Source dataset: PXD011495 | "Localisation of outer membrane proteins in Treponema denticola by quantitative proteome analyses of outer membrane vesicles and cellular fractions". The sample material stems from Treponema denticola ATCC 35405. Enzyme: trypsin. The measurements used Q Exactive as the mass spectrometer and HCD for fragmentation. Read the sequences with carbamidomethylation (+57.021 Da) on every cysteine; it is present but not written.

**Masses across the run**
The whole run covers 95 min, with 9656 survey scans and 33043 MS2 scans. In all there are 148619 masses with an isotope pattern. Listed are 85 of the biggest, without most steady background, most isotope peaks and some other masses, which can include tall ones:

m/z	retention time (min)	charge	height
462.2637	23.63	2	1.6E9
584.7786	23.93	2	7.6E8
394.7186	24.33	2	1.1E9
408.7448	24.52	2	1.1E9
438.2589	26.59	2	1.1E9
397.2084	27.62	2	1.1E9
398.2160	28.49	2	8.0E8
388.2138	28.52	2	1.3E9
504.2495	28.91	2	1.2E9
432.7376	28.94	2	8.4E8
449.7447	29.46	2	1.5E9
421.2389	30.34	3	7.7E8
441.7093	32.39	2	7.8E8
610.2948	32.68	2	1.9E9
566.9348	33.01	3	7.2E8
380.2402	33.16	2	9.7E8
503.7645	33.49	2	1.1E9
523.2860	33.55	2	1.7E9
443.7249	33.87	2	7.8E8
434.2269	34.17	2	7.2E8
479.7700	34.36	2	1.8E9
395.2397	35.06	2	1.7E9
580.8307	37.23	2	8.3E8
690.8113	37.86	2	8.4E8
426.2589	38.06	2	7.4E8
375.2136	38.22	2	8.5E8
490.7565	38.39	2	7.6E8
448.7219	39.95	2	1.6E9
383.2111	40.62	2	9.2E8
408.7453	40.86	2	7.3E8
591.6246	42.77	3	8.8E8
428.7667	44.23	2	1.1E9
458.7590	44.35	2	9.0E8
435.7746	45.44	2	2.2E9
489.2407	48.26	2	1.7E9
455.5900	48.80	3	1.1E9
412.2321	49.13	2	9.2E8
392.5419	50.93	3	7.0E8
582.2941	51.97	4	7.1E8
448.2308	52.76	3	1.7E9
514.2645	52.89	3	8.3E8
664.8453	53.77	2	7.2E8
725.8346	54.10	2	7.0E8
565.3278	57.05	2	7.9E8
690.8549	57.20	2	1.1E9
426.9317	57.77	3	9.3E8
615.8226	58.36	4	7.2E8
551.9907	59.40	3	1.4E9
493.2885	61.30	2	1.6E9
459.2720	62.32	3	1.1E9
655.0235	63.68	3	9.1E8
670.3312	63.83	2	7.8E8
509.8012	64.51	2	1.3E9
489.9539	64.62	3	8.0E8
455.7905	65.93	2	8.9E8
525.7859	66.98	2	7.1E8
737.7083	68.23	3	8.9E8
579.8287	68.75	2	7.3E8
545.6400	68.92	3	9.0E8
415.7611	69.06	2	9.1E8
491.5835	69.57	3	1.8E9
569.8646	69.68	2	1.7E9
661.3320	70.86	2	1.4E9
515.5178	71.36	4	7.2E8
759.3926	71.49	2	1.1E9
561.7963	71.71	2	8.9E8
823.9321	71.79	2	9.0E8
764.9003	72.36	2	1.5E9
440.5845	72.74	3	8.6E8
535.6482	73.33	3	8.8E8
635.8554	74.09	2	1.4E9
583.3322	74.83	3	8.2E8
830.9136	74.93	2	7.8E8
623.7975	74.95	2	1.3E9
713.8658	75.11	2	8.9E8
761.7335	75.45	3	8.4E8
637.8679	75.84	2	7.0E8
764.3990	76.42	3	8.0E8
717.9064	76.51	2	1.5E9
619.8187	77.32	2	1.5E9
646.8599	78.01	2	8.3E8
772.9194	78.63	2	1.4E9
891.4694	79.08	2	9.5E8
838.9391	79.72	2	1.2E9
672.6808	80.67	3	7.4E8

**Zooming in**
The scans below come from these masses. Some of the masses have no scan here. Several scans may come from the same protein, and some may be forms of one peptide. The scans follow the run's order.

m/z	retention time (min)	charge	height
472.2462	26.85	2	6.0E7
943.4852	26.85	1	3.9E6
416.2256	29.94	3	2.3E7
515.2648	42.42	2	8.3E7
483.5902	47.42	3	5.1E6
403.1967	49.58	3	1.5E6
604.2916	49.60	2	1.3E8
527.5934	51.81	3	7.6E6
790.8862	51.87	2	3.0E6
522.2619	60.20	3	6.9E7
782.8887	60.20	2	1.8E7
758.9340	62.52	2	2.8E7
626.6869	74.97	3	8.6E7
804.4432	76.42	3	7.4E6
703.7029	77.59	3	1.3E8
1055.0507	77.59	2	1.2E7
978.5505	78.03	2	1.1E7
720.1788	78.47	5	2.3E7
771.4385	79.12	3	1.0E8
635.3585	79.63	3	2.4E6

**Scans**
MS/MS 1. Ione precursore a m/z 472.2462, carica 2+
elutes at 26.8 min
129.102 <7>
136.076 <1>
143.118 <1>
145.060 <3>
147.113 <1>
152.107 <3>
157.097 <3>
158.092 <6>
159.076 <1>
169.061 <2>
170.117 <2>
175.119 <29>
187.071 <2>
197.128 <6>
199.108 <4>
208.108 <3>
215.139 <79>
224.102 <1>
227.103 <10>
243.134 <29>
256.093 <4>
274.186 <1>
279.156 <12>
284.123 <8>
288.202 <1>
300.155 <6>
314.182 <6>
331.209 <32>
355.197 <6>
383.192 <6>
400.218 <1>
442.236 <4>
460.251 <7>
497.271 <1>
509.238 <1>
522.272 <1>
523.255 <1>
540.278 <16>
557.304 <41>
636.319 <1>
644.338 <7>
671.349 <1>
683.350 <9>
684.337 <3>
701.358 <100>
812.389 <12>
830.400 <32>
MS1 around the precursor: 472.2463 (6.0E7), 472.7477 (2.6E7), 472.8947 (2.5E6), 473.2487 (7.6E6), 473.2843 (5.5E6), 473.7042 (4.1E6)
Interpreted peaks: 175.119 (y1 +R); 274.186 (y2 +V); 331.209 (y3 +G); 460.251 (y4 +E); 557.304 (y5 +P); 279.156 (y5 2+); 644.338 (y6 +S); 701.358 (y7 +G); 830.400 (y8 +E); 243.134 (b2 +LE); 300.155 (b3 +G); 158.092 (y1-NH3); 314.182 (y3-NH3); 442.236 (y4-H2O); 540.278 (y5-NH3); 683.350 (y7-H2O); 684.337 (y7-NH3); 812.389 (y8-H2O); 215.139 (a2); 129.102 (int. GV-CO); 145.060 (int. GS); 157.097 (int. GV); 159.076 (int. EG-CO); 169.061 (int. EG-H2O); 187.071 (int. EG); 199.108 (int. PE-CO); 227.103 (int. PE); 284.123 (int. PEG); 383.192 (int. PEGV)
Ranked matches:
* LEGSPEGVR (high)

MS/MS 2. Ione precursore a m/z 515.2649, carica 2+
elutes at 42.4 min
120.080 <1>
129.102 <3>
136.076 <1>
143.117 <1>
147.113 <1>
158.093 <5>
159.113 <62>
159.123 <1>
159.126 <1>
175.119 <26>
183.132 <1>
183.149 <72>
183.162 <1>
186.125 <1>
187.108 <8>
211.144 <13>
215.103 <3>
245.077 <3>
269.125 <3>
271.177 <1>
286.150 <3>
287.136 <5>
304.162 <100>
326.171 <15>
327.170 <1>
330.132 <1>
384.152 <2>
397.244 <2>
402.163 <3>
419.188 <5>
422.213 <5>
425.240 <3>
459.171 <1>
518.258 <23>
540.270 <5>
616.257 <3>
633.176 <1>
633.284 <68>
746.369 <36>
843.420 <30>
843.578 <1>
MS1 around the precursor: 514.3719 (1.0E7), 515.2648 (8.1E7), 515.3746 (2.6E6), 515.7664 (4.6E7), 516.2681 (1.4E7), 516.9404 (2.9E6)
Interpreted peaks: 175.119 (y1 +R); 304.162 (y2 +E); 419.188 (y3 +D); 518.258 (y4 +V); 633.284 (y5 +D); 746.369 (y6 +I); 843.420 (y7 +P); 422.213 (y7 2+); 187.108 (b2 +SV); 397.244 (b4 +PI); 158.093 (y1-NH3); 286.150 (y2-H2O); 287.136 (y2-NH3); 402.163 (y3-NH3); 616.257 (y5-NH3); 159.113 (a2); 183.149 (int. PI-CO); 211.144 (int. PI); 215.103 (int. DV); 245.077 (int. DE); 326.171 (int. PID); 330.132 (int. DVD); 425.240 (int. VPID); 459.171 (int. DVDE); 540.270 (int. PIDVD)
Ranked matches:
* SVPIDVDER (high)

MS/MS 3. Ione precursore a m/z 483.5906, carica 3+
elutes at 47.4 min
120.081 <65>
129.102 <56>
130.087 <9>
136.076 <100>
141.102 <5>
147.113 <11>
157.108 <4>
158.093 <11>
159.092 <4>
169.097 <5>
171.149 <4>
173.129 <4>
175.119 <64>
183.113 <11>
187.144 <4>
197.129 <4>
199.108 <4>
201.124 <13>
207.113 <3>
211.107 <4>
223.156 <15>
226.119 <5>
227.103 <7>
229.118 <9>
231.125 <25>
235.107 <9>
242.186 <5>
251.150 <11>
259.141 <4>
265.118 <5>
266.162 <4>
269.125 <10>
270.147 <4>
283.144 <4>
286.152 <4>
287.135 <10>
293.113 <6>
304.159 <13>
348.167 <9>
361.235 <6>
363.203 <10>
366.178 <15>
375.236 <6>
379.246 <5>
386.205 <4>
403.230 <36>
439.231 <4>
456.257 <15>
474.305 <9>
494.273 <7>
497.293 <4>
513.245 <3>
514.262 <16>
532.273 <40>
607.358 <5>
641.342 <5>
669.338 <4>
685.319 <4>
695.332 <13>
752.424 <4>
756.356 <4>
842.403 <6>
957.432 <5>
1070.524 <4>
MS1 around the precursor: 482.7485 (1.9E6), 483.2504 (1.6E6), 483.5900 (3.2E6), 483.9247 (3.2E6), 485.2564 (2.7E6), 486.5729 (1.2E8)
Interpreted peaks: 175.119 (y1 +R); 304.159 (y2 +E); 403.230 (y3 +V); 532.273 (y4 +E); 695.332 (y5 +Y); 348.167 (y5 2+); 842.403 (y6 +F); 957.432 (y7 +D); 1070.524 (y8 +I); 242.186 (b2 +IK); 379.246 (b3 +H); 607.358 (b5 +ID); 157.108 (y1-H2O); 158.093 (y1-NH3); 286.152 (y2-H2O); 287.135 (y2-NH3); 386.205 (y3-NH3); 514.262 (y4-H2O); 361.235 (b3-H2O); 201.124 (int. ID-CO); 223.156 (int. HI-CO); 229.118 (int. ID); 251.150 (int. HI); 265.118 (int. YE-CO); 266.162 (int. KH); 293.113 (int. YE); 366.178 (int. HID); 494.273 (int. KHID); 513.245 (int. HIDF); 120.081 (imm F); 136.076 (imm Y)
Ranked matches:
* IKHIDFYEVER (high)

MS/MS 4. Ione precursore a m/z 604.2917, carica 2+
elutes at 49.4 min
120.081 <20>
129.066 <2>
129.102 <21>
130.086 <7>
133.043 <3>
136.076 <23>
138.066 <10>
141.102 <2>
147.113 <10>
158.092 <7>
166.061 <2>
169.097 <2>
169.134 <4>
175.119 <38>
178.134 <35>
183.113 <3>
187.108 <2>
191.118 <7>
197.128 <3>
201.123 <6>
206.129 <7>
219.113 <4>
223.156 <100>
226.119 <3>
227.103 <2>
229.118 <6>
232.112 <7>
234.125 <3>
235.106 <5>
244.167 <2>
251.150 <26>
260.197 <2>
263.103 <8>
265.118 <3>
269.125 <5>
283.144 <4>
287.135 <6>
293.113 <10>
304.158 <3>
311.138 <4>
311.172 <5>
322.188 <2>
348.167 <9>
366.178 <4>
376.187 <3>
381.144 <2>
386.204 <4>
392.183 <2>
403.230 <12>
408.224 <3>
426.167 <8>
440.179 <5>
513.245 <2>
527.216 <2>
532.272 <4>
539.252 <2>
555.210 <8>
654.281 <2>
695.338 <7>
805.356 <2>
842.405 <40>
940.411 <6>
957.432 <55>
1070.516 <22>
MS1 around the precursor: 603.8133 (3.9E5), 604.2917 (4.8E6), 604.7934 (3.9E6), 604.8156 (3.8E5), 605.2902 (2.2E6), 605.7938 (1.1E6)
Against scan 3, this peptide measures about 241.18 Da lighter. The peaks in common include scan 3's y1, y2, y3, y4, y5, y6, y7 and y8. Shifted by that mass: that scan's b5 to 366.178 (b3 here).
Interpreted peaks: 175.119 (y1 +R); 304.158 (y2 +E); 403.230 (y3 +V); 532.272 (y4 +E); 695.338 (y5 +Y); 842.405 (y6 +F); 957.432 (y7 +D); 1070.516 (y8 +I); 251.150 (b2 +HI); 366.178 (b3 +D); 513.245 (b4 +F); 805.356 (b6 +YE); 158.092 (y1-NH3); 287.135 (y2-NH3); 386.204 (y3-NH3); 940.411 (y7-NH3); 223.156 (a2); 201.123 (int. ID-CO); 229.118 (int. ID); 235.106 (int. DF-CO); 263.103 (int. DF); 265.118 (int. YE-CO); 283.144 (int. FY-CO); 293.113 (int. YE); 311.138 (int. FY); 376.187 (int. IDF); 392.183 (int. YEV); 426.167 (int. DFY); 440.179 (int. FYE); 539.252 (int. IDFY); 555.210 (int. DFYE); 120.081 (imm F); 136.076 (imm Y)
Ranked matches:
* HIDFYEVER (high)

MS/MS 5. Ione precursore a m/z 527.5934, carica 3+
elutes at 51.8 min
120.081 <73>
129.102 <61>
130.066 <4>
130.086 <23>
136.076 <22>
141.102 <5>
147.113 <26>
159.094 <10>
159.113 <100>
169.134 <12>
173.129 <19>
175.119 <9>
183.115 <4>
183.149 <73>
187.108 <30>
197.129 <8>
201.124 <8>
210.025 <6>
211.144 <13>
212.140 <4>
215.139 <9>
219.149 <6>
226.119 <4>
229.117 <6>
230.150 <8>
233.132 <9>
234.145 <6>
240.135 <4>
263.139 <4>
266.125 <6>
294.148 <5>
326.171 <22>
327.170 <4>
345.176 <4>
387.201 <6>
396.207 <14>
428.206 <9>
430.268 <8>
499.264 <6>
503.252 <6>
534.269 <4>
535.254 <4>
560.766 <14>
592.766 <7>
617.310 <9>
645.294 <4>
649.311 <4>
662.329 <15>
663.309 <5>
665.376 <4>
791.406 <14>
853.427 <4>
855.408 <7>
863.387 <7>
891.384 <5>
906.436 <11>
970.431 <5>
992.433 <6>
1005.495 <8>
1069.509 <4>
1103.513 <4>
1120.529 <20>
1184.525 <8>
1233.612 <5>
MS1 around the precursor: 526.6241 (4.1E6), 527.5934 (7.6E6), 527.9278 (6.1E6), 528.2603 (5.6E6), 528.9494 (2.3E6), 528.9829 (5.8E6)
Compared with scan 2, this peptide measures about 551.24 Da heavier. The peaks in common include that scan's b2. Moved by the same mass: that scan's y3 to 970.431 (y7 here), y4 to 1069.509 (y8 here), y5 to 1184.525 (y9 here).
Interpreted peaks: 147.113 (y1 +K); 294.148 (y2 +M[Oxidation]); 428.206 (y6 2+); 970.431 (y7 +D); 1069.509 (y8 +V); 535.254 (y8 2+); 1184.525 (y9 +D); 592.766 (y9 2+); 649.311 (y10 2+ +I); 187.108 (b2 +SV); 855.408 (b8); 129.102 (y1-H2O); 130.086 (y1-NH3); 230.150 (y2-CH4SO); 791.406 (y6-CH4SO); 396.207 (y6-CH4SO 2+); 906.436 (y7-CH4SO); 1005.495 (y8-CH4SO); 503.252 (y8-CH4SO 2+); 1120.529 (y9-CH4SO); 560.766 (y9-CH4SO 2+); 1233.612 (y10-CH4SO); 617.310 (y10-CH4SO 2+); 159.113 (a2); 326.171 (int. PID); 120.081 (imm F)
Ranked matches:
* SVPIDVDEREFM[Oxidation]K (high)

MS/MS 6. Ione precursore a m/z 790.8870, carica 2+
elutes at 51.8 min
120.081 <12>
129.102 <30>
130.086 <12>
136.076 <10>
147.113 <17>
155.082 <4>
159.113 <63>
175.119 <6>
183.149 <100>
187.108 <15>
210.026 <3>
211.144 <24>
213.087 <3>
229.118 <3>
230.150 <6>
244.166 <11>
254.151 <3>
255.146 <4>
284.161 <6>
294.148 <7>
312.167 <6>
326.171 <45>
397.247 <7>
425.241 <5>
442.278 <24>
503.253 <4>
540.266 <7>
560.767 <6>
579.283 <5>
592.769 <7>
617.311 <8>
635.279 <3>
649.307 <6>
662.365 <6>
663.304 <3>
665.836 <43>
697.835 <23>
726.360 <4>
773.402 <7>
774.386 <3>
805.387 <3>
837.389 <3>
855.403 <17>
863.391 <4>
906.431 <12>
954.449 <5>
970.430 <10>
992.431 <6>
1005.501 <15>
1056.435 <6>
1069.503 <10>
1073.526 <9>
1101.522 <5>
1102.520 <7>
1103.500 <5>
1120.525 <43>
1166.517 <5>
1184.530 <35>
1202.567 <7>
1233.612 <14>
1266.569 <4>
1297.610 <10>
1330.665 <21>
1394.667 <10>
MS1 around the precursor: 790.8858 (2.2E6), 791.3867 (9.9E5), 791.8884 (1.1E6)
The same neutral mass as scan 5, in a different charge state and at about the same time. Recurring here: that scan's b8, y1, y2, y7, y8, y9, y9 2+ and y10 2+.
Interpreted peaks: 147.113 (y1 +K); 294.148 (y2 +M[Oxidation]); 970.430 (y7); 1069.503 (y8 +V); 1184.530 (y9 +D); 592.769 (y9 2+); 1297.610 (y10 +I); 649.307 (y10 2+); 1394.667 (y11 +P); 697.835 (y11 2+); 187.108 (b2 +SV); 284.161 (b3 +P); 397.247 (b4 +I); 726.360 (b7 +DVD); 855.403 (b8 +E); 129.102 (y1-H2O); 130.086 (y1-NH3); 230.150 (y2-CH4SO); 662.365 (y5-CH4SO); 906.431 (y7-CH4SO); 1005.501 (y8-CH4SO); 1120.525 (y9-CH4SO); 1166.517 (y9-H2O); 560.767 (y9-CH4SO 2+); 1233.612 (y10-CH4SO); 617.311 (y10-CH4SO 2+); 1330.665 (y11-CH4SO); 665.836 (y11-CH4SO 2+); 837.389 (b8-H2O); 159.113 (a2); 326.171 (int. PID); 425.241 (int. VPID); 540.266 (int. PIDVD); 120.081 (imm F)
Ranked matches:
* SVPIDVDEREFM[Oxidation]K (high)

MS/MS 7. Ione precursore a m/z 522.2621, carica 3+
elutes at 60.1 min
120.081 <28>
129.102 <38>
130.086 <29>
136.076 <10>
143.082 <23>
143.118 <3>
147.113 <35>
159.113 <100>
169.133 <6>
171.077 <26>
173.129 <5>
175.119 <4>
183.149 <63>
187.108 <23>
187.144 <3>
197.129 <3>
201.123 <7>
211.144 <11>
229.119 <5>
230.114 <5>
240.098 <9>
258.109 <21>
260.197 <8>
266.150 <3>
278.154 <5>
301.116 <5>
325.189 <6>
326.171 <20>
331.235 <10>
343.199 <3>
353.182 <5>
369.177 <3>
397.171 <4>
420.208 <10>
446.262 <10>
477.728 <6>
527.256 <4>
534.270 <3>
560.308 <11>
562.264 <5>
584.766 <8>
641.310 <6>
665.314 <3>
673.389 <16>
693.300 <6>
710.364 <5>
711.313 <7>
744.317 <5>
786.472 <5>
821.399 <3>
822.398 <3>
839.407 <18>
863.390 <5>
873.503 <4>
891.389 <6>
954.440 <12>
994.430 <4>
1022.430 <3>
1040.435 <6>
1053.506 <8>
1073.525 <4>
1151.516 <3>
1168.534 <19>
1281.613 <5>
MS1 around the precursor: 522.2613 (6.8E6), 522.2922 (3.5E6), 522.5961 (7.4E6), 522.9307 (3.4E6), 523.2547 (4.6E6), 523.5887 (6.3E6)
Compared with scan 5, the neutral mass is about 15.99 Da lighter. Recurring here: that scan's b2 and y1. Shifted by that mass, divided by the ion's charge: scan 5's y2 to 278.154, y6 2+ to 420.208, y7 to 954.440, y8 to 1053.506, y8 2+ to 527.256.
Interpreted peaks: 147.113 (y1 +K); 278.154 (y2 +M); 710.364 (y5 +REF); 839.407 (y6 +E); 420.208 (y6 2+); 954.440 (y7 +D); 477.728 (y7 2+); 1053.506 (y8 +V); 527.256 (y8 2+); 1168.534 (y9 +D); 584.766 (y9 2+); 1281.613 (y10 +I); 641.310 (y10 2+); 187.108 (b2 +SV); 129.102 (y1-H2O); 130.086 (y1-NH3); 821.399 (y6-H2O); 1151.516 (y9-NH3); 266.150 (b3-H2O); 562.264 (b10-NH3 2+); 159.113 (a2); 169.133 (int. VP-CO); 183.149 (int. PI-CO); 197.129 (int. VP); 201.123 (int. ID-CO); 211.144 (int. PI); 229.119 (int. ID); 326.171 (int. PID); 120.081 (imm F)
Ranked matches:
* SVPIDVDEREFMK (high)

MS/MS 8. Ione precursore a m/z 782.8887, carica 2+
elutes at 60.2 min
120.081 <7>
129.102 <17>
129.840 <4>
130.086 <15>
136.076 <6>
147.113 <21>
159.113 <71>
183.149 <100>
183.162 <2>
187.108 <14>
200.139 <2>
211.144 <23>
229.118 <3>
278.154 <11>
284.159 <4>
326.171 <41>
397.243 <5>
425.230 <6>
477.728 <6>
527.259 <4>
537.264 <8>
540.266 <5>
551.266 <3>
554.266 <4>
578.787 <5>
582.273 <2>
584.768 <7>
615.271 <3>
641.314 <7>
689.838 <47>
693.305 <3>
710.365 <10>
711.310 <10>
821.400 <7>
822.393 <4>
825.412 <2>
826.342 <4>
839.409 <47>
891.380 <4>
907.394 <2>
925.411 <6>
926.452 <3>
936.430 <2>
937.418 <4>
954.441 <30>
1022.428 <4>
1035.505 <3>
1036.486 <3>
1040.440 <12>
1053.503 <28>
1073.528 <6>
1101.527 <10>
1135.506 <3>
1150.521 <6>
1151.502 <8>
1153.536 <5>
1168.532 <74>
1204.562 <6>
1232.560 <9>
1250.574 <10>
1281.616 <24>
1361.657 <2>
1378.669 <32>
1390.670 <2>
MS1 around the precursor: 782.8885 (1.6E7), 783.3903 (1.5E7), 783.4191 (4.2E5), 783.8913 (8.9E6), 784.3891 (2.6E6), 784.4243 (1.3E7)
Same neutral mass as scan 7, in a different charge state and at about the same time. The peaks in common include scan 7's y7, y7 2+, y8, y8 2+, y9, y9 2+, y10 and y10 2+.
Interpreted peaks: 147.113 (y1 +K); 278.154 (y2 +M); 554.266 (y4 +EF); 710.365 (y5 +R); 839.409 (y6 +E); 954.441 (y7 +D); 477.728 (y7 2+); 1053.503 (y8 +V); 527.259 (y8 2+); 1168.532 (y9 +D); 584.768 (y9 2+); 1281.616 (y10 +I); 641.314 (y10 2+); 1378.669 (y11 +P); 689.838 (y11 2+); 187.108 (b2 +SV); 284.159 (b3 +P); 397.243 (b4 +I); 129.102 (y1-H2O); 130.086 (y1-NH3); 821.400 (y6-H2O); 822.393 (y6-NH3); 936.430 (y7-H2O); 937.418 (y7-NH3); 1035.505 (y8-H2O); 1036.486 (y8-NH3); 1150.521 (y9-H2O); 1151.502 (y9-NH3); 1361.657 (y11-NH3); 159.113 (a2); 183.149 (int. PI-CO); 211.144 (int. PI); 229.118 (int. ID); 326.171 (int. PID); 540.266 (int. PIDVD); 120.081 (imm F)
Ranked matches:
* SVPIDVDEREFMK (high)

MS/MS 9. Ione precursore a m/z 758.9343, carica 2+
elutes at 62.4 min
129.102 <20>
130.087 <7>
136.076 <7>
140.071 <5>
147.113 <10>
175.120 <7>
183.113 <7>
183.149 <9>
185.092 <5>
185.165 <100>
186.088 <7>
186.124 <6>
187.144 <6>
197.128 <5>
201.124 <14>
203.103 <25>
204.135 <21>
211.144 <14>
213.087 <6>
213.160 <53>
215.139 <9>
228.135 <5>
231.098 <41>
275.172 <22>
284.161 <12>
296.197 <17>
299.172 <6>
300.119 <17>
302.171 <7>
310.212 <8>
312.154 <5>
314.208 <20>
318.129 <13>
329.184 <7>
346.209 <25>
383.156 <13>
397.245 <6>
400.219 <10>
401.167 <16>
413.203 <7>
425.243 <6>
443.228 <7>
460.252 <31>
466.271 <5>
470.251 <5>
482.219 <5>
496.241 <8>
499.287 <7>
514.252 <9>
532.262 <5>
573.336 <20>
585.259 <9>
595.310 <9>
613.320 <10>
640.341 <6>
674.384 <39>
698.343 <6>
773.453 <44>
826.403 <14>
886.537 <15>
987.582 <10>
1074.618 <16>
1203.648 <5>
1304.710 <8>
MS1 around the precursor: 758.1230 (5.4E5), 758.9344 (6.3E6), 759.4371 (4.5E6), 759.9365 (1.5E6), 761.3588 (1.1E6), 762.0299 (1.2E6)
Interpreted peaks: 147.113 (y1 +K); 204.135 (y2 +G); 275.172 (y3 +A); 346.209 (y4 +A); 460.252 (y5 +N); 573.336 (y6 +L); 674.384 (y7 +T); 773.453 (y8 +V); 886.537 (y9 +I); 987.582 (y10 +T); 1074.618 (y11 +S); 1304.710 (y13 +TE); 213.160 (b2 +LV); 314.208 (b3 +T); 129.102 (y1-H2O); 130.087 (y1-NH3); 186.124 (y2-H2O); 329.184 (y4-NH3); 443.228 (y5-NH3); 296.197 (b3-H2O); 425.243 (b4-H2O); 613.320 (b6-H2O); 185.165 (a2); 183.113 (int. VT-H2O); 186.088 (int. NA); 187.144 (int. TI-CO); 197.128 (int. TI-H2O); 201.124 (int. VT); 203.103 (int. TE-CO); 213.087 (int. TE-H2O); 215.139 (int. TI); 228.135 (int. LN); 231.098 (int. TE); 284.161 (int. STI-H2O); 299.172 (int. LNA); 300.119 (int. TES-H2O); 302.171 (int. STI); 318.129 (int. TES); 400.219 (int. TLNA)
Ranked matches:
* LVTESTIVTLNAAGK (high)

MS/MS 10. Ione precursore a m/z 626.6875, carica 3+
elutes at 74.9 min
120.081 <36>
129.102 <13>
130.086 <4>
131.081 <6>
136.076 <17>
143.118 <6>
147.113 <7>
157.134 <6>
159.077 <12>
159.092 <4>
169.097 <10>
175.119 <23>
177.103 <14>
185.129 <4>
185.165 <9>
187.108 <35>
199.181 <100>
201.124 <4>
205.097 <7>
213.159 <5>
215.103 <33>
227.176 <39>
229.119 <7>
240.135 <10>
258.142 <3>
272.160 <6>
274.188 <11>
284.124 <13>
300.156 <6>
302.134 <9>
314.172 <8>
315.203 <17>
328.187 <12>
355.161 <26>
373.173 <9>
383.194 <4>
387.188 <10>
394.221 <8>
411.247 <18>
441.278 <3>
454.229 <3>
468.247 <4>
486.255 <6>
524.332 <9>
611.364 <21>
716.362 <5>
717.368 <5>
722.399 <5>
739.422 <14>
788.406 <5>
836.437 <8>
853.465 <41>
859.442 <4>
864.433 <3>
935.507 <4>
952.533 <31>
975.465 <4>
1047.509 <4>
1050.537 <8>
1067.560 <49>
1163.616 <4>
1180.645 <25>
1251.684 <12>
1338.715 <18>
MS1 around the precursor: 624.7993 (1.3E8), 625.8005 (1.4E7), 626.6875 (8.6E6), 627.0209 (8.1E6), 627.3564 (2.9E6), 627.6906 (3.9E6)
Interpreted peaks: 175.119 (y1 +R); 274.188 (y2 +V); 411.247 (y3 +H); 524.332 (y4 +L); 611.364 (y5 +S); 739.422 (y6 +Q); 853.465 (y7 +N); 952.533 (y8 +V); 1067.560 (y9 +D); 1180.645 (y10 +L); 1251.684 (y11 +A); 1338.715 (y12 +S); 227.176 (b2 +II); 394.221 (y3-NH3); 722.399 (y6-NH3); 836.437 (y7-NH3); 935.507 (y8-NH3); 1050.537 (y9-NH3); 1163.616 (y10-NH3); 199.181 (a2); 131.081 (int. SA-CO); 157.134 (int. AL-CO); 159.077 (int. SA); 169.097 (int. VS-H2O); 185.129 (int. AL); 185.165 (int. IV-CO); 187.108 (int. VS); 201.124 (int. SL); 213.159 (int. IV); 215.103 (int. VD); 229.119 (int. LD); 272.160 (int. SAL); 284.124 (int. DVS-H2O); 300.156 (int. ALD); 302.134 (int. DVS); 314.172 (int. VDV); 328.187 (int. IVD); 373.173 (int. DVSA); 387.188 (int. SALD)
Ranked matches:
* IIVDVSALDVNQSLHVR (high)

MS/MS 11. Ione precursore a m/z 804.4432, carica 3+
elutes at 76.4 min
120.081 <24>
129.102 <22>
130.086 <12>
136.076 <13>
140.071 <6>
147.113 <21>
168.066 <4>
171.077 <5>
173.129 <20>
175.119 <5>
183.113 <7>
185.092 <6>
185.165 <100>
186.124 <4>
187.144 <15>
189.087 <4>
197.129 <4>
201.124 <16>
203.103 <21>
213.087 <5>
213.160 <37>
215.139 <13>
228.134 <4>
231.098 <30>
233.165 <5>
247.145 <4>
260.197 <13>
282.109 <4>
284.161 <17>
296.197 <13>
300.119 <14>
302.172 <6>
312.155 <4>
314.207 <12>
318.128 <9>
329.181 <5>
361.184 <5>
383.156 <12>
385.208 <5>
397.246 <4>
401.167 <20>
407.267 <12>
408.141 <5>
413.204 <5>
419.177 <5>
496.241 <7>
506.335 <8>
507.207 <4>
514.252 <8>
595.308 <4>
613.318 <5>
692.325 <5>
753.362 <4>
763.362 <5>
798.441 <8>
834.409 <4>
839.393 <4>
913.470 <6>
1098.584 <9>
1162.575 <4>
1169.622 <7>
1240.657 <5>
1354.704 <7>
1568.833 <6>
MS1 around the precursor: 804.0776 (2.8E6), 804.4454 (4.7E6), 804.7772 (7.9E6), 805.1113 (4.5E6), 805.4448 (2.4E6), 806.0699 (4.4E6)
Relative to scan 9, this peptide measures about 894.45 Da heavier. Recurring here: that scan's b2, b3 and y1. Moved by the same mass: that scan's y2 to 1098.584 (y9 here), y3 to 1169.622 (y10 here), y4 to 1240.657 (y11 here), y5 to 1354.704 (y12 here), y7 to 1568.833 (y14 here).
Interpreted peaks: 147.113 (y1 +K); 260.197 (y2 +I); 407.267 (y3 +F); 506.335 (y4 +V); 798.441 (y6 +YE); 913.470 (y7 +D); 1098.584 (y9 +GK); 1169.622 (y10 +A); 1240.657 (y11 +A); 1354.704 (y12 +N); 1568.833 (y14 +TL); 213.160 (b2 +LV); 314.207 (b3 +T); 129.102 (y1-H2O); 130.086 (y1-NH3); 296.197 (b3-H2O); 613.318 (b6-H2O); 185.165 (a2); 171.077 (int. ST-H2O); 173.129 (int. VT-CO); 183.113 (int. VT-H2O); 186.124 (int. GK); 187.144 (int. TI-CO); 189.087 (int. ST); 197.129 (int. TI-H2O); 201.124 (int. VT); 203.103 (int. TE-CO); 213.087 (int. TE-H2O); 215.139 (int. TI); 228.134 (int. LN); 231.098 (int. TE); 247.145 (int. VF); 284.161 (int. STI-H2O); 300.119 (int. TES-H2O); 302.172 (int. STI); 318.128 (int. TES); 329.181 (int. TLN); 408.141 (int. DYE); 419.177 (int. TEST); 507.207 (int. DYEV); 120.081 (imm F); 136.076 (imm Y)
Ranked matches:
* LVTESTIVTLNAAGKDYEVFIK (high)

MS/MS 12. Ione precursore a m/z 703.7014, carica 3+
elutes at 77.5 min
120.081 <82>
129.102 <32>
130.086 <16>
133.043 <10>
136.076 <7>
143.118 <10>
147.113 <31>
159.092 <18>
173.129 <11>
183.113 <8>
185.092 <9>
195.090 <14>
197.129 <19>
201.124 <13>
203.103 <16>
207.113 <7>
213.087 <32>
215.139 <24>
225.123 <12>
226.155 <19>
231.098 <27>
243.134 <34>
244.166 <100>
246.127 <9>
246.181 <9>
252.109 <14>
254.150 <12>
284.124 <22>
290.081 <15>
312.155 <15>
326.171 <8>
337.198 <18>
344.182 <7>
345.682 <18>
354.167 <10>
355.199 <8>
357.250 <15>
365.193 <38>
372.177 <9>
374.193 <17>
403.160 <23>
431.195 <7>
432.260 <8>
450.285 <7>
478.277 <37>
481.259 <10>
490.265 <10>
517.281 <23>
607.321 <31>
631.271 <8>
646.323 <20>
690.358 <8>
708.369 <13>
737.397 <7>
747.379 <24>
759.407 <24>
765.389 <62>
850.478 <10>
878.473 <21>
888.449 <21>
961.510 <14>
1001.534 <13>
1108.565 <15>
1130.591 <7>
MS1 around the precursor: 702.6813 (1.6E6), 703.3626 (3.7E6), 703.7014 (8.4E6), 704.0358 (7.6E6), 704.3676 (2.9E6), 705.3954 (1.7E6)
Interpreted peaks: 147.113 (y1 +K); 244.166 (y2 +P); 357.250 (y3 +L); 517.281 (y4 +C); 646.323 (y5 +E); 759.407 (y6 +L); 888.449 (y7 +E); 1001.534 (y8 +L); 195.090 (b2 +HG); 252.109 (b3 +G); 365.193 (b4 +I); 478.277 (b5 +L); 607.321 (b6 +E); 708.369 (b7 +T); 765.389 (b8 +G); 878.473 (b9 +I); 490.265 (b10 2+ +T); 1108.565 (b11 +E); 129.102 (y1-H2O); 130.086 (y1-NH3); 226.155 (y2-H2O); 690.358 (b7-H2O); 345.682 (b7-H2O 2+); 747.379 (b8-H2O); 374.193 (b8-H2O 2+); 961.510 (b10-H2O); 481.259 (b10-H2O 2+); 337.198 (a4); 450.285 (a5); 737.397 (a8); 850.478 (a9); 197.129 (int. IT-H2O); 203.103 (int. ET-CO); 213.087 (int. ET-H2O); 215.139 (int. IT); 225.123 (int. LE-H2O); 231.098 (int. ET); 243.134 (int. LE); 290.081 (int. EC); 326.171 (int. LET-H2O); 344.182 (int. LET); 354.167 (int. ELE-H2O); 372.177 (int. ELE); 133.043 (imm C(cam))
Ranked matches:
* HGGILETGITELELECLPK (high)

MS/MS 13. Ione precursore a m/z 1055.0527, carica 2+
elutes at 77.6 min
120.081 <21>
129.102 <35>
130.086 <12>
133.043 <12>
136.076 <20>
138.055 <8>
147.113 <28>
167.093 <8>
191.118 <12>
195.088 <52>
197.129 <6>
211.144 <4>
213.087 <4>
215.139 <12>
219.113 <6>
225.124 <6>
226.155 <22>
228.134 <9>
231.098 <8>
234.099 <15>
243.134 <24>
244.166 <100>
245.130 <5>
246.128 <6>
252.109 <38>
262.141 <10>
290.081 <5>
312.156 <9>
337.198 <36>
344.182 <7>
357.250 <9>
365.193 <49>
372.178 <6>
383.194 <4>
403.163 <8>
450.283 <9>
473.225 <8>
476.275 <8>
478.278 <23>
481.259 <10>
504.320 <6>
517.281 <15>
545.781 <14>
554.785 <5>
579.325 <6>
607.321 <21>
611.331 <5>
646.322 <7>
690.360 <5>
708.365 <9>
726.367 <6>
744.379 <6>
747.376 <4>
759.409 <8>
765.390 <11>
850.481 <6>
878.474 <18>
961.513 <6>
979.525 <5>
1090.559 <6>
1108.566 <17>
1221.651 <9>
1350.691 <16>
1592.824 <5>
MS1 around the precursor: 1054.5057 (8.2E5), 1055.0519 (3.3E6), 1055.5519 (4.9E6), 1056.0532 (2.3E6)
The same neutral mass as scan 12, in a different charge state and at about the same time. The peaks in common include that scan's b9, b11, y1, y2, y3, y4, y5 and y6.
Interpreted peaks: 147.113 (y1 +K); 244.166 (y2 +P); 357.250 (y3 +L); 517.281 (y4 +C); 646.322 (y5 +E); 759.409 (y6 +L); 195.088 (b2 +HG); 252.109 (b3 +G); 365.193 (b4 +I); 478.278 (b5 +L); 607.321 (b6 +E); 708.365 (b7 +T); 765.390 (b8 +G); 878.474 (b9 +I); 979.525 (b10 +T); 1108.566 (b11 +E); 554.785 (b11 2+); 1221.651 (b12 +L); 611.331 (b12 2+); 1350.691 (b13 +E); 1592.824 (b15 +LE); 129.102 (y1-H2O); 130.086 (y1-NH3); 226.155 (y2-H2O); 234.099 (b3-H2O); 690.360 (b7-H2O); 747.376 (b8-H2O); 961.513 (b10-H2O); 481.259 (b10-H2O 2+); 1090.559 (b11-H2O); 545.781 (b11-H2O 2+); 167.093 (a2); 337.198 (a4); 450.283 (a5); 579.325 (a6); 850.481 (a9); 197.129 (int. IT-H2O); 211.144 (int. LP); 213.087 (int. ET-H2O); 215.139 (int. IT); 225.124 (int. LE-H2O); 228.134 (int. GGI); 231.098 (int. ET); 243.134 (int. LE); 290.081 (int. EC); 344.182 (int. LET); 372.178 (int. ELE); 403.163 (int. LEC); 473.225 (int. TELE); 133.043 (imm C(cam))
Ranked matches:
* HGGILETGITELELECLPK (high)

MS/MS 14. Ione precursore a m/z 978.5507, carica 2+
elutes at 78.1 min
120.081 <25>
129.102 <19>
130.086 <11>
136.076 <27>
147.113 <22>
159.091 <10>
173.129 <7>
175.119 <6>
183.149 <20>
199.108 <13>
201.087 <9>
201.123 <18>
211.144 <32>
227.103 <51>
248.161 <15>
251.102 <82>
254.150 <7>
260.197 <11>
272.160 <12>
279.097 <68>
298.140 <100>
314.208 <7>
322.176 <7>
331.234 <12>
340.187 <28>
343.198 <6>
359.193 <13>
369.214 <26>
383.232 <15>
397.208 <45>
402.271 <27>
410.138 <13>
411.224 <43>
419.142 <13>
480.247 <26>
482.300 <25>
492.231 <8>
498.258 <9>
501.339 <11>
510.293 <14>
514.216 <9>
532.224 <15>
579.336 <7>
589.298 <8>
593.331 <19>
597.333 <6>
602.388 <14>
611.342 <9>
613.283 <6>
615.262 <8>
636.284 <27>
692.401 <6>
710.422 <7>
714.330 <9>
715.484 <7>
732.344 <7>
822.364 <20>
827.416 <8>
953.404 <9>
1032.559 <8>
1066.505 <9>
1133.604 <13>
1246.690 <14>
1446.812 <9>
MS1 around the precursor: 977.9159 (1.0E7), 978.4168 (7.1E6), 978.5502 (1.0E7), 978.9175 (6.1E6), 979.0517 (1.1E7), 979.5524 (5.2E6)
Interpreted peaks: 147.113 (y1 +K); 260.197 (y2 +I); 331.234 (y3 +A); 402.271 (y4 +A); 501.339 (y5 +V); 602.388 (y6 +T); 1032.559 (y10); 1133.604 (y11 +T); 1246.690 (y12 +L); 1446.812 (y14 +TV); 211.144 (b2 +LP); 340.187 (b3 +E); 411.224 (b4 +A); 510.293 (b5 +V); 611.342 (b6 +T); 129.102 (y1-H2O); 130.086 (y1-NH3); 314.208 (y3-NH3); 322.176 (b3-H2O); 593.331 (b6-H2O); 692.401 (b7-H2O); 183.149 (a2); 383.232 (a4); 482.300 (a5); 254.150 (int. AVT-H2O); 272.160 (int. AVT); 298.140 (int. PEA); 343.198 (int. TVAA); 397.208 (int. PEAV); 419.142 (int. TSDD); 498.258 (int. PEAVT)
Ranked matches:
* LPEAVTVLTSDDITVAAIK (high)

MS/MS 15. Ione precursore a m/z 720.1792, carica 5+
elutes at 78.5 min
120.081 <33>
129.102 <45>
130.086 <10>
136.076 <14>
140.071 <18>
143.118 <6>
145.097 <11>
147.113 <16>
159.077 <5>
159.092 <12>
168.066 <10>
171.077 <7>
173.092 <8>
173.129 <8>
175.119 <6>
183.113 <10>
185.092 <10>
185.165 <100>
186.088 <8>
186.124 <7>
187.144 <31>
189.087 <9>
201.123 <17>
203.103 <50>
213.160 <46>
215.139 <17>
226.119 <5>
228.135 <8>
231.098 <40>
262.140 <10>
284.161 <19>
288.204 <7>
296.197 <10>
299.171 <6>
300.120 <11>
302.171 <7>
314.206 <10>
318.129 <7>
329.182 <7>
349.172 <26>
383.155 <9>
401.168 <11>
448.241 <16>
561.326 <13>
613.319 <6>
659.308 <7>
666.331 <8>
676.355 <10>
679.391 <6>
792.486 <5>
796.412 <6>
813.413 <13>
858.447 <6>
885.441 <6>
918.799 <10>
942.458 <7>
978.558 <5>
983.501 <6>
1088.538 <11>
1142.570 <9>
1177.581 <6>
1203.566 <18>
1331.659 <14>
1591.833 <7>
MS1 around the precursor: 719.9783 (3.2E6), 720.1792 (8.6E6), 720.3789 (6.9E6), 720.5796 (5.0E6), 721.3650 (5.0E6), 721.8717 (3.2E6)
Interpreted peaks: 147.113 (y1 +K); 262.140 (y2 +D); 349.172 (y3 +S); 448.241 (y4 +V); 561.326 (y5 +I); 676.355 (y6 +D); 813.413 (y7 +H); 1088.538 (y9 +FQ); 1203.566 (y10 +D); 1331.659 (y11 +K); 666.331 (y11 2+); 796.412 (y13 2+ +FI); 1177.581 (y20 2+); 213.160 (b2 +LV); 314.206 (b3 +T); 129.102 (y1-H2O); 130.086 (y1-NH3); 296.197 (b3-H2O); 613.319 (b6-H2O); 185.165 (a2); 171.077 (int. ST-H2O); 173.129 (int. VT-CO); 183.113 (int. VT-H2O); 186.088 (int. NA); 186.124 (int. GK); 187.144 (int. TI-CO); 189.087 (int. ST); 201.123 (int. VT); 203.103 (int. TE-CO); 215.139 (int. TI); 228.135 (int. LN); 231.098 (int. TE); 284.161 (int. STI-H2O); 299.171 (int. LNA); 300.120 (int. TES-H2O); 302.171 (int. STI); 318.129 (int. TES); 329.182 (int. TLN); 120.081 (imm F); 136.076 (imm Y)
Ranked matches:
* LVTESTIVTLNAAGKDYEVFIKDFQHDIVSDK as its M+1 isotope (fairly high)

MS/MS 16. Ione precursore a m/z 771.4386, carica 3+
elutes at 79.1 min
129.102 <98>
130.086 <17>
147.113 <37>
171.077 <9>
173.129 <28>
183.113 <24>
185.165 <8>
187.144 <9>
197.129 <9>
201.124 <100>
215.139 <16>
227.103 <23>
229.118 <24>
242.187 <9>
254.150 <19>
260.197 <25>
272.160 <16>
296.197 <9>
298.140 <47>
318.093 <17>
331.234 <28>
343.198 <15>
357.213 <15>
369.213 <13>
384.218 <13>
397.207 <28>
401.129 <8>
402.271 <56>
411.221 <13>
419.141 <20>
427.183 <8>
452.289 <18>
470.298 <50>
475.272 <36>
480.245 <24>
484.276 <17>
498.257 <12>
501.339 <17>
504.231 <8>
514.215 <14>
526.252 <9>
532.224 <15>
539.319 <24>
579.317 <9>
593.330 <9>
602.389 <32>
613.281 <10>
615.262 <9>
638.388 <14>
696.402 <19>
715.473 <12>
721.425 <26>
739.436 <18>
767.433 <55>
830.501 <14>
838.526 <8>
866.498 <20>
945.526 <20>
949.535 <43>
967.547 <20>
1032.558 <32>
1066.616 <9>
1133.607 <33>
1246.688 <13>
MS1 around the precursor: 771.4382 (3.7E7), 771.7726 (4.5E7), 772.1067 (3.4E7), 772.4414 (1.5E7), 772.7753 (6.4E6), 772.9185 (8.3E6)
Compared with scan 14, this peptide measures about 356.21 Da heavier. Shared peaks include scan 14's y2, y3, y4, y5, y6, y10, y11 and y12. Moved by the same mass: scan 14's b4 to 767.433 (b7 here), b5 to 866.498 (b8 here), b6 to 967.547 (b9 here).
Interpreted peaks: 147.113 (y1 +K); 260.197 (y2 +I); 331.234 (y3 +A); 402.271 (y4 +A); 501.339 (y5 +V); 602.389 (y6 +T); 715.473 (y7 +I); 830.501 (y8 +D); 945.526 (y9 +D); 1032.558 (y10 +S); 1133.607 (y11 +T); 1246.688 (y12 +L); 229.118 (b2 +DI); 357.213 (b3 +K); 470.298 (b4 +L); 767.433 (b7 +PEA); 384.218 (b7 2+); 866.498 (b8 +V); 967.547 (b9 +T); 484.276 (b9 2+); 1066.616 (b10 +V); 129.102 (y1-H2O); 130.086 (y1-NH3); 242.187 (y2-H2O); 452.289 (b4-H2O); 949.535 (b9-H2O); 475.272 (b9-H2O 2+); 201.124 (a2); 739.436 (a7); 187.144 (int. LT-CO); 197.129 (int. LT-H2O); 215.139 (int. LT); 227.103 (int. PE); 254.150 (int. AVT-H2O); 272.160 (int. AVT); 298.140 (int. PEA); 318.093 (int. SDD); 343.198 (int. TVAA); 397.207 (int. PEAV); 411.221 (int. LPEA); 419.141 (int. TSDD); 498.257 (int. PEAVT)
Ranked matches:
* DIKLPEAVTVLTSDDITVAAIK (high)

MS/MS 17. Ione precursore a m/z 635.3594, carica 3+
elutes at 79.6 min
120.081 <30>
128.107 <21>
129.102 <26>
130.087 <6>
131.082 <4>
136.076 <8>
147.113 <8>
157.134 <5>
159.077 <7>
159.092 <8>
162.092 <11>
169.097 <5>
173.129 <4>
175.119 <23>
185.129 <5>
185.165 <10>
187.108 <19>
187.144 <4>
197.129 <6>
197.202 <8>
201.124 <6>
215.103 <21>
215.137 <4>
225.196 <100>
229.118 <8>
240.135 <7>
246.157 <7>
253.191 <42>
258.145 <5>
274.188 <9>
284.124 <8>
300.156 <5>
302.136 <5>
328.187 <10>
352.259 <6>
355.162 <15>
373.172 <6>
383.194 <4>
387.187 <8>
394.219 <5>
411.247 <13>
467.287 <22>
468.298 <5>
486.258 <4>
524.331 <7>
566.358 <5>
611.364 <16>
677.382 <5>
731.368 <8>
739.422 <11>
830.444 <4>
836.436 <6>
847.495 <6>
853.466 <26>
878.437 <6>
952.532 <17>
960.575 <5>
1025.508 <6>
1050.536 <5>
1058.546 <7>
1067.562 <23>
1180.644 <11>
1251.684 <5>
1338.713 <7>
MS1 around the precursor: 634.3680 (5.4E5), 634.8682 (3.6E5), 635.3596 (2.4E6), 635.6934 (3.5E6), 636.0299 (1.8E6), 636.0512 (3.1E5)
Relative to scan 10, this peptide measures about 26.02 Da heavier. Shared peaks include that scan's y4, y5, y6, y7, y9, y10, y11 and y12. Shifted by that mass: scan 10's b2 to 253.191.
Interpreted peaks: 175.119 (y1 +R); 274.188 (y2 +V); 411.247 (y3 +H); 524.331 (y4 +L); 611.364 (y5 +S); 739.422 (y6 +Q); 853.466 (y7 +N); 1067.562 (y9 +DV); 1180.644 (y10 +L); 1251.684 (y11 +A); 1338.713 (y12 +S); 253.191 (b2 +[Delta:H(2)C(2)]-II); 352.259 (b3 +V); 467.287 (b4 +D); 566.358 (b5 +V); 952.532 (b9); 394.219 (y3-NH3); 836.436 (y7-NH3); 1050.536 (y9-NH3); 225.196 (a2); 131.082 (int. SA-CO); 157.134 (int. AL-CO); 159.077 (int. SA); 169.097 (int. VS-H2O); 173.129 (int. SL-CO); 185.129 (int. AL); 187.108 (int. VS); 201.124 (int. SL); 215.103 (int. VD); 229.118 (int. LD); 240.135 (int. VSA-H2O); 258.145 (int. VSA); 284.124 (int. DVS-H2O); 300.156 (int. ALD); 302.136 (int. DVS); 328.187 (int. IVD); 373.172 (int. DVSA); 387.187 (int. SALD)
Ranked matches:
* [Delta:H(2)C(2)]-IIVDVSALDVNQSLHVR (fairly high)

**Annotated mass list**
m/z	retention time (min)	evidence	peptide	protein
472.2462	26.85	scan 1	LEGSPEGVR	rplY
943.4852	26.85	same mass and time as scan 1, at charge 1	LEGSPEGVR	rplY
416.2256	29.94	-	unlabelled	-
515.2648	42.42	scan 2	SVPIDVDER	rplY
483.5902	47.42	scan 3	IKHIDFYEVER	rplY
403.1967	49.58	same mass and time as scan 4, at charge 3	HIDFYEVER	rplY
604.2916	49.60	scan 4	HIDFYEVER	rplY
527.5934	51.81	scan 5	SVPIDVDEREFM[Oxidation]K	rplY
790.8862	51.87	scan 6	SVPIDVDEREFM[Oxidation]K	rplY
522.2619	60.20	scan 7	SVPIDVDEREFMK	rplY
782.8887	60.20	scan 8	SVPIDVDEREFMK	rplY
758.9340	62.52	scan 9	LVTESTIVTLNAAGK	rplY
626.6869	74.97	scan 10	IIVDVSALDVNQSLHVR	rplY
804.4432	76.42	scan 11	LVTESTIVTLNAAGKDYEVFIK	rplY
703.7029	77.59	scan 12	HGGILETGITELELECLPK	rplY
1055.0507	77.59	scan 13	HGGILETGITELELECLPK	rplY
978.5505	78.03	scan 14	LPEAVTVLTSDDITVAAIK	rplY
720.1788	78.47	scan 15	LVTESTIVTLNAAGKDYEVFIKDFQHDIVSDK as its M+1 isotope	rplY
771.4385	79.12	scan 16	DIKLPEAVTVLTSDDITVAAIK	rplY
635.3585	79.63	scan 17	[Delta:H(2)C(2)]-IIVDVSALDVNQSLHVR	rplY

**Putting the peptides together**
- Scans 1, 2, 3, 4, 5, 6, 7, 8, 9, 10, 11, 12, 13, 14, 15, 16 and 17: 12 peptides of Large ribosomal subunit protein bL25 (rplY, Q73N16). These scans cover residues 39-51, 55-97, 109-136 and 142-180 of its 211 residues.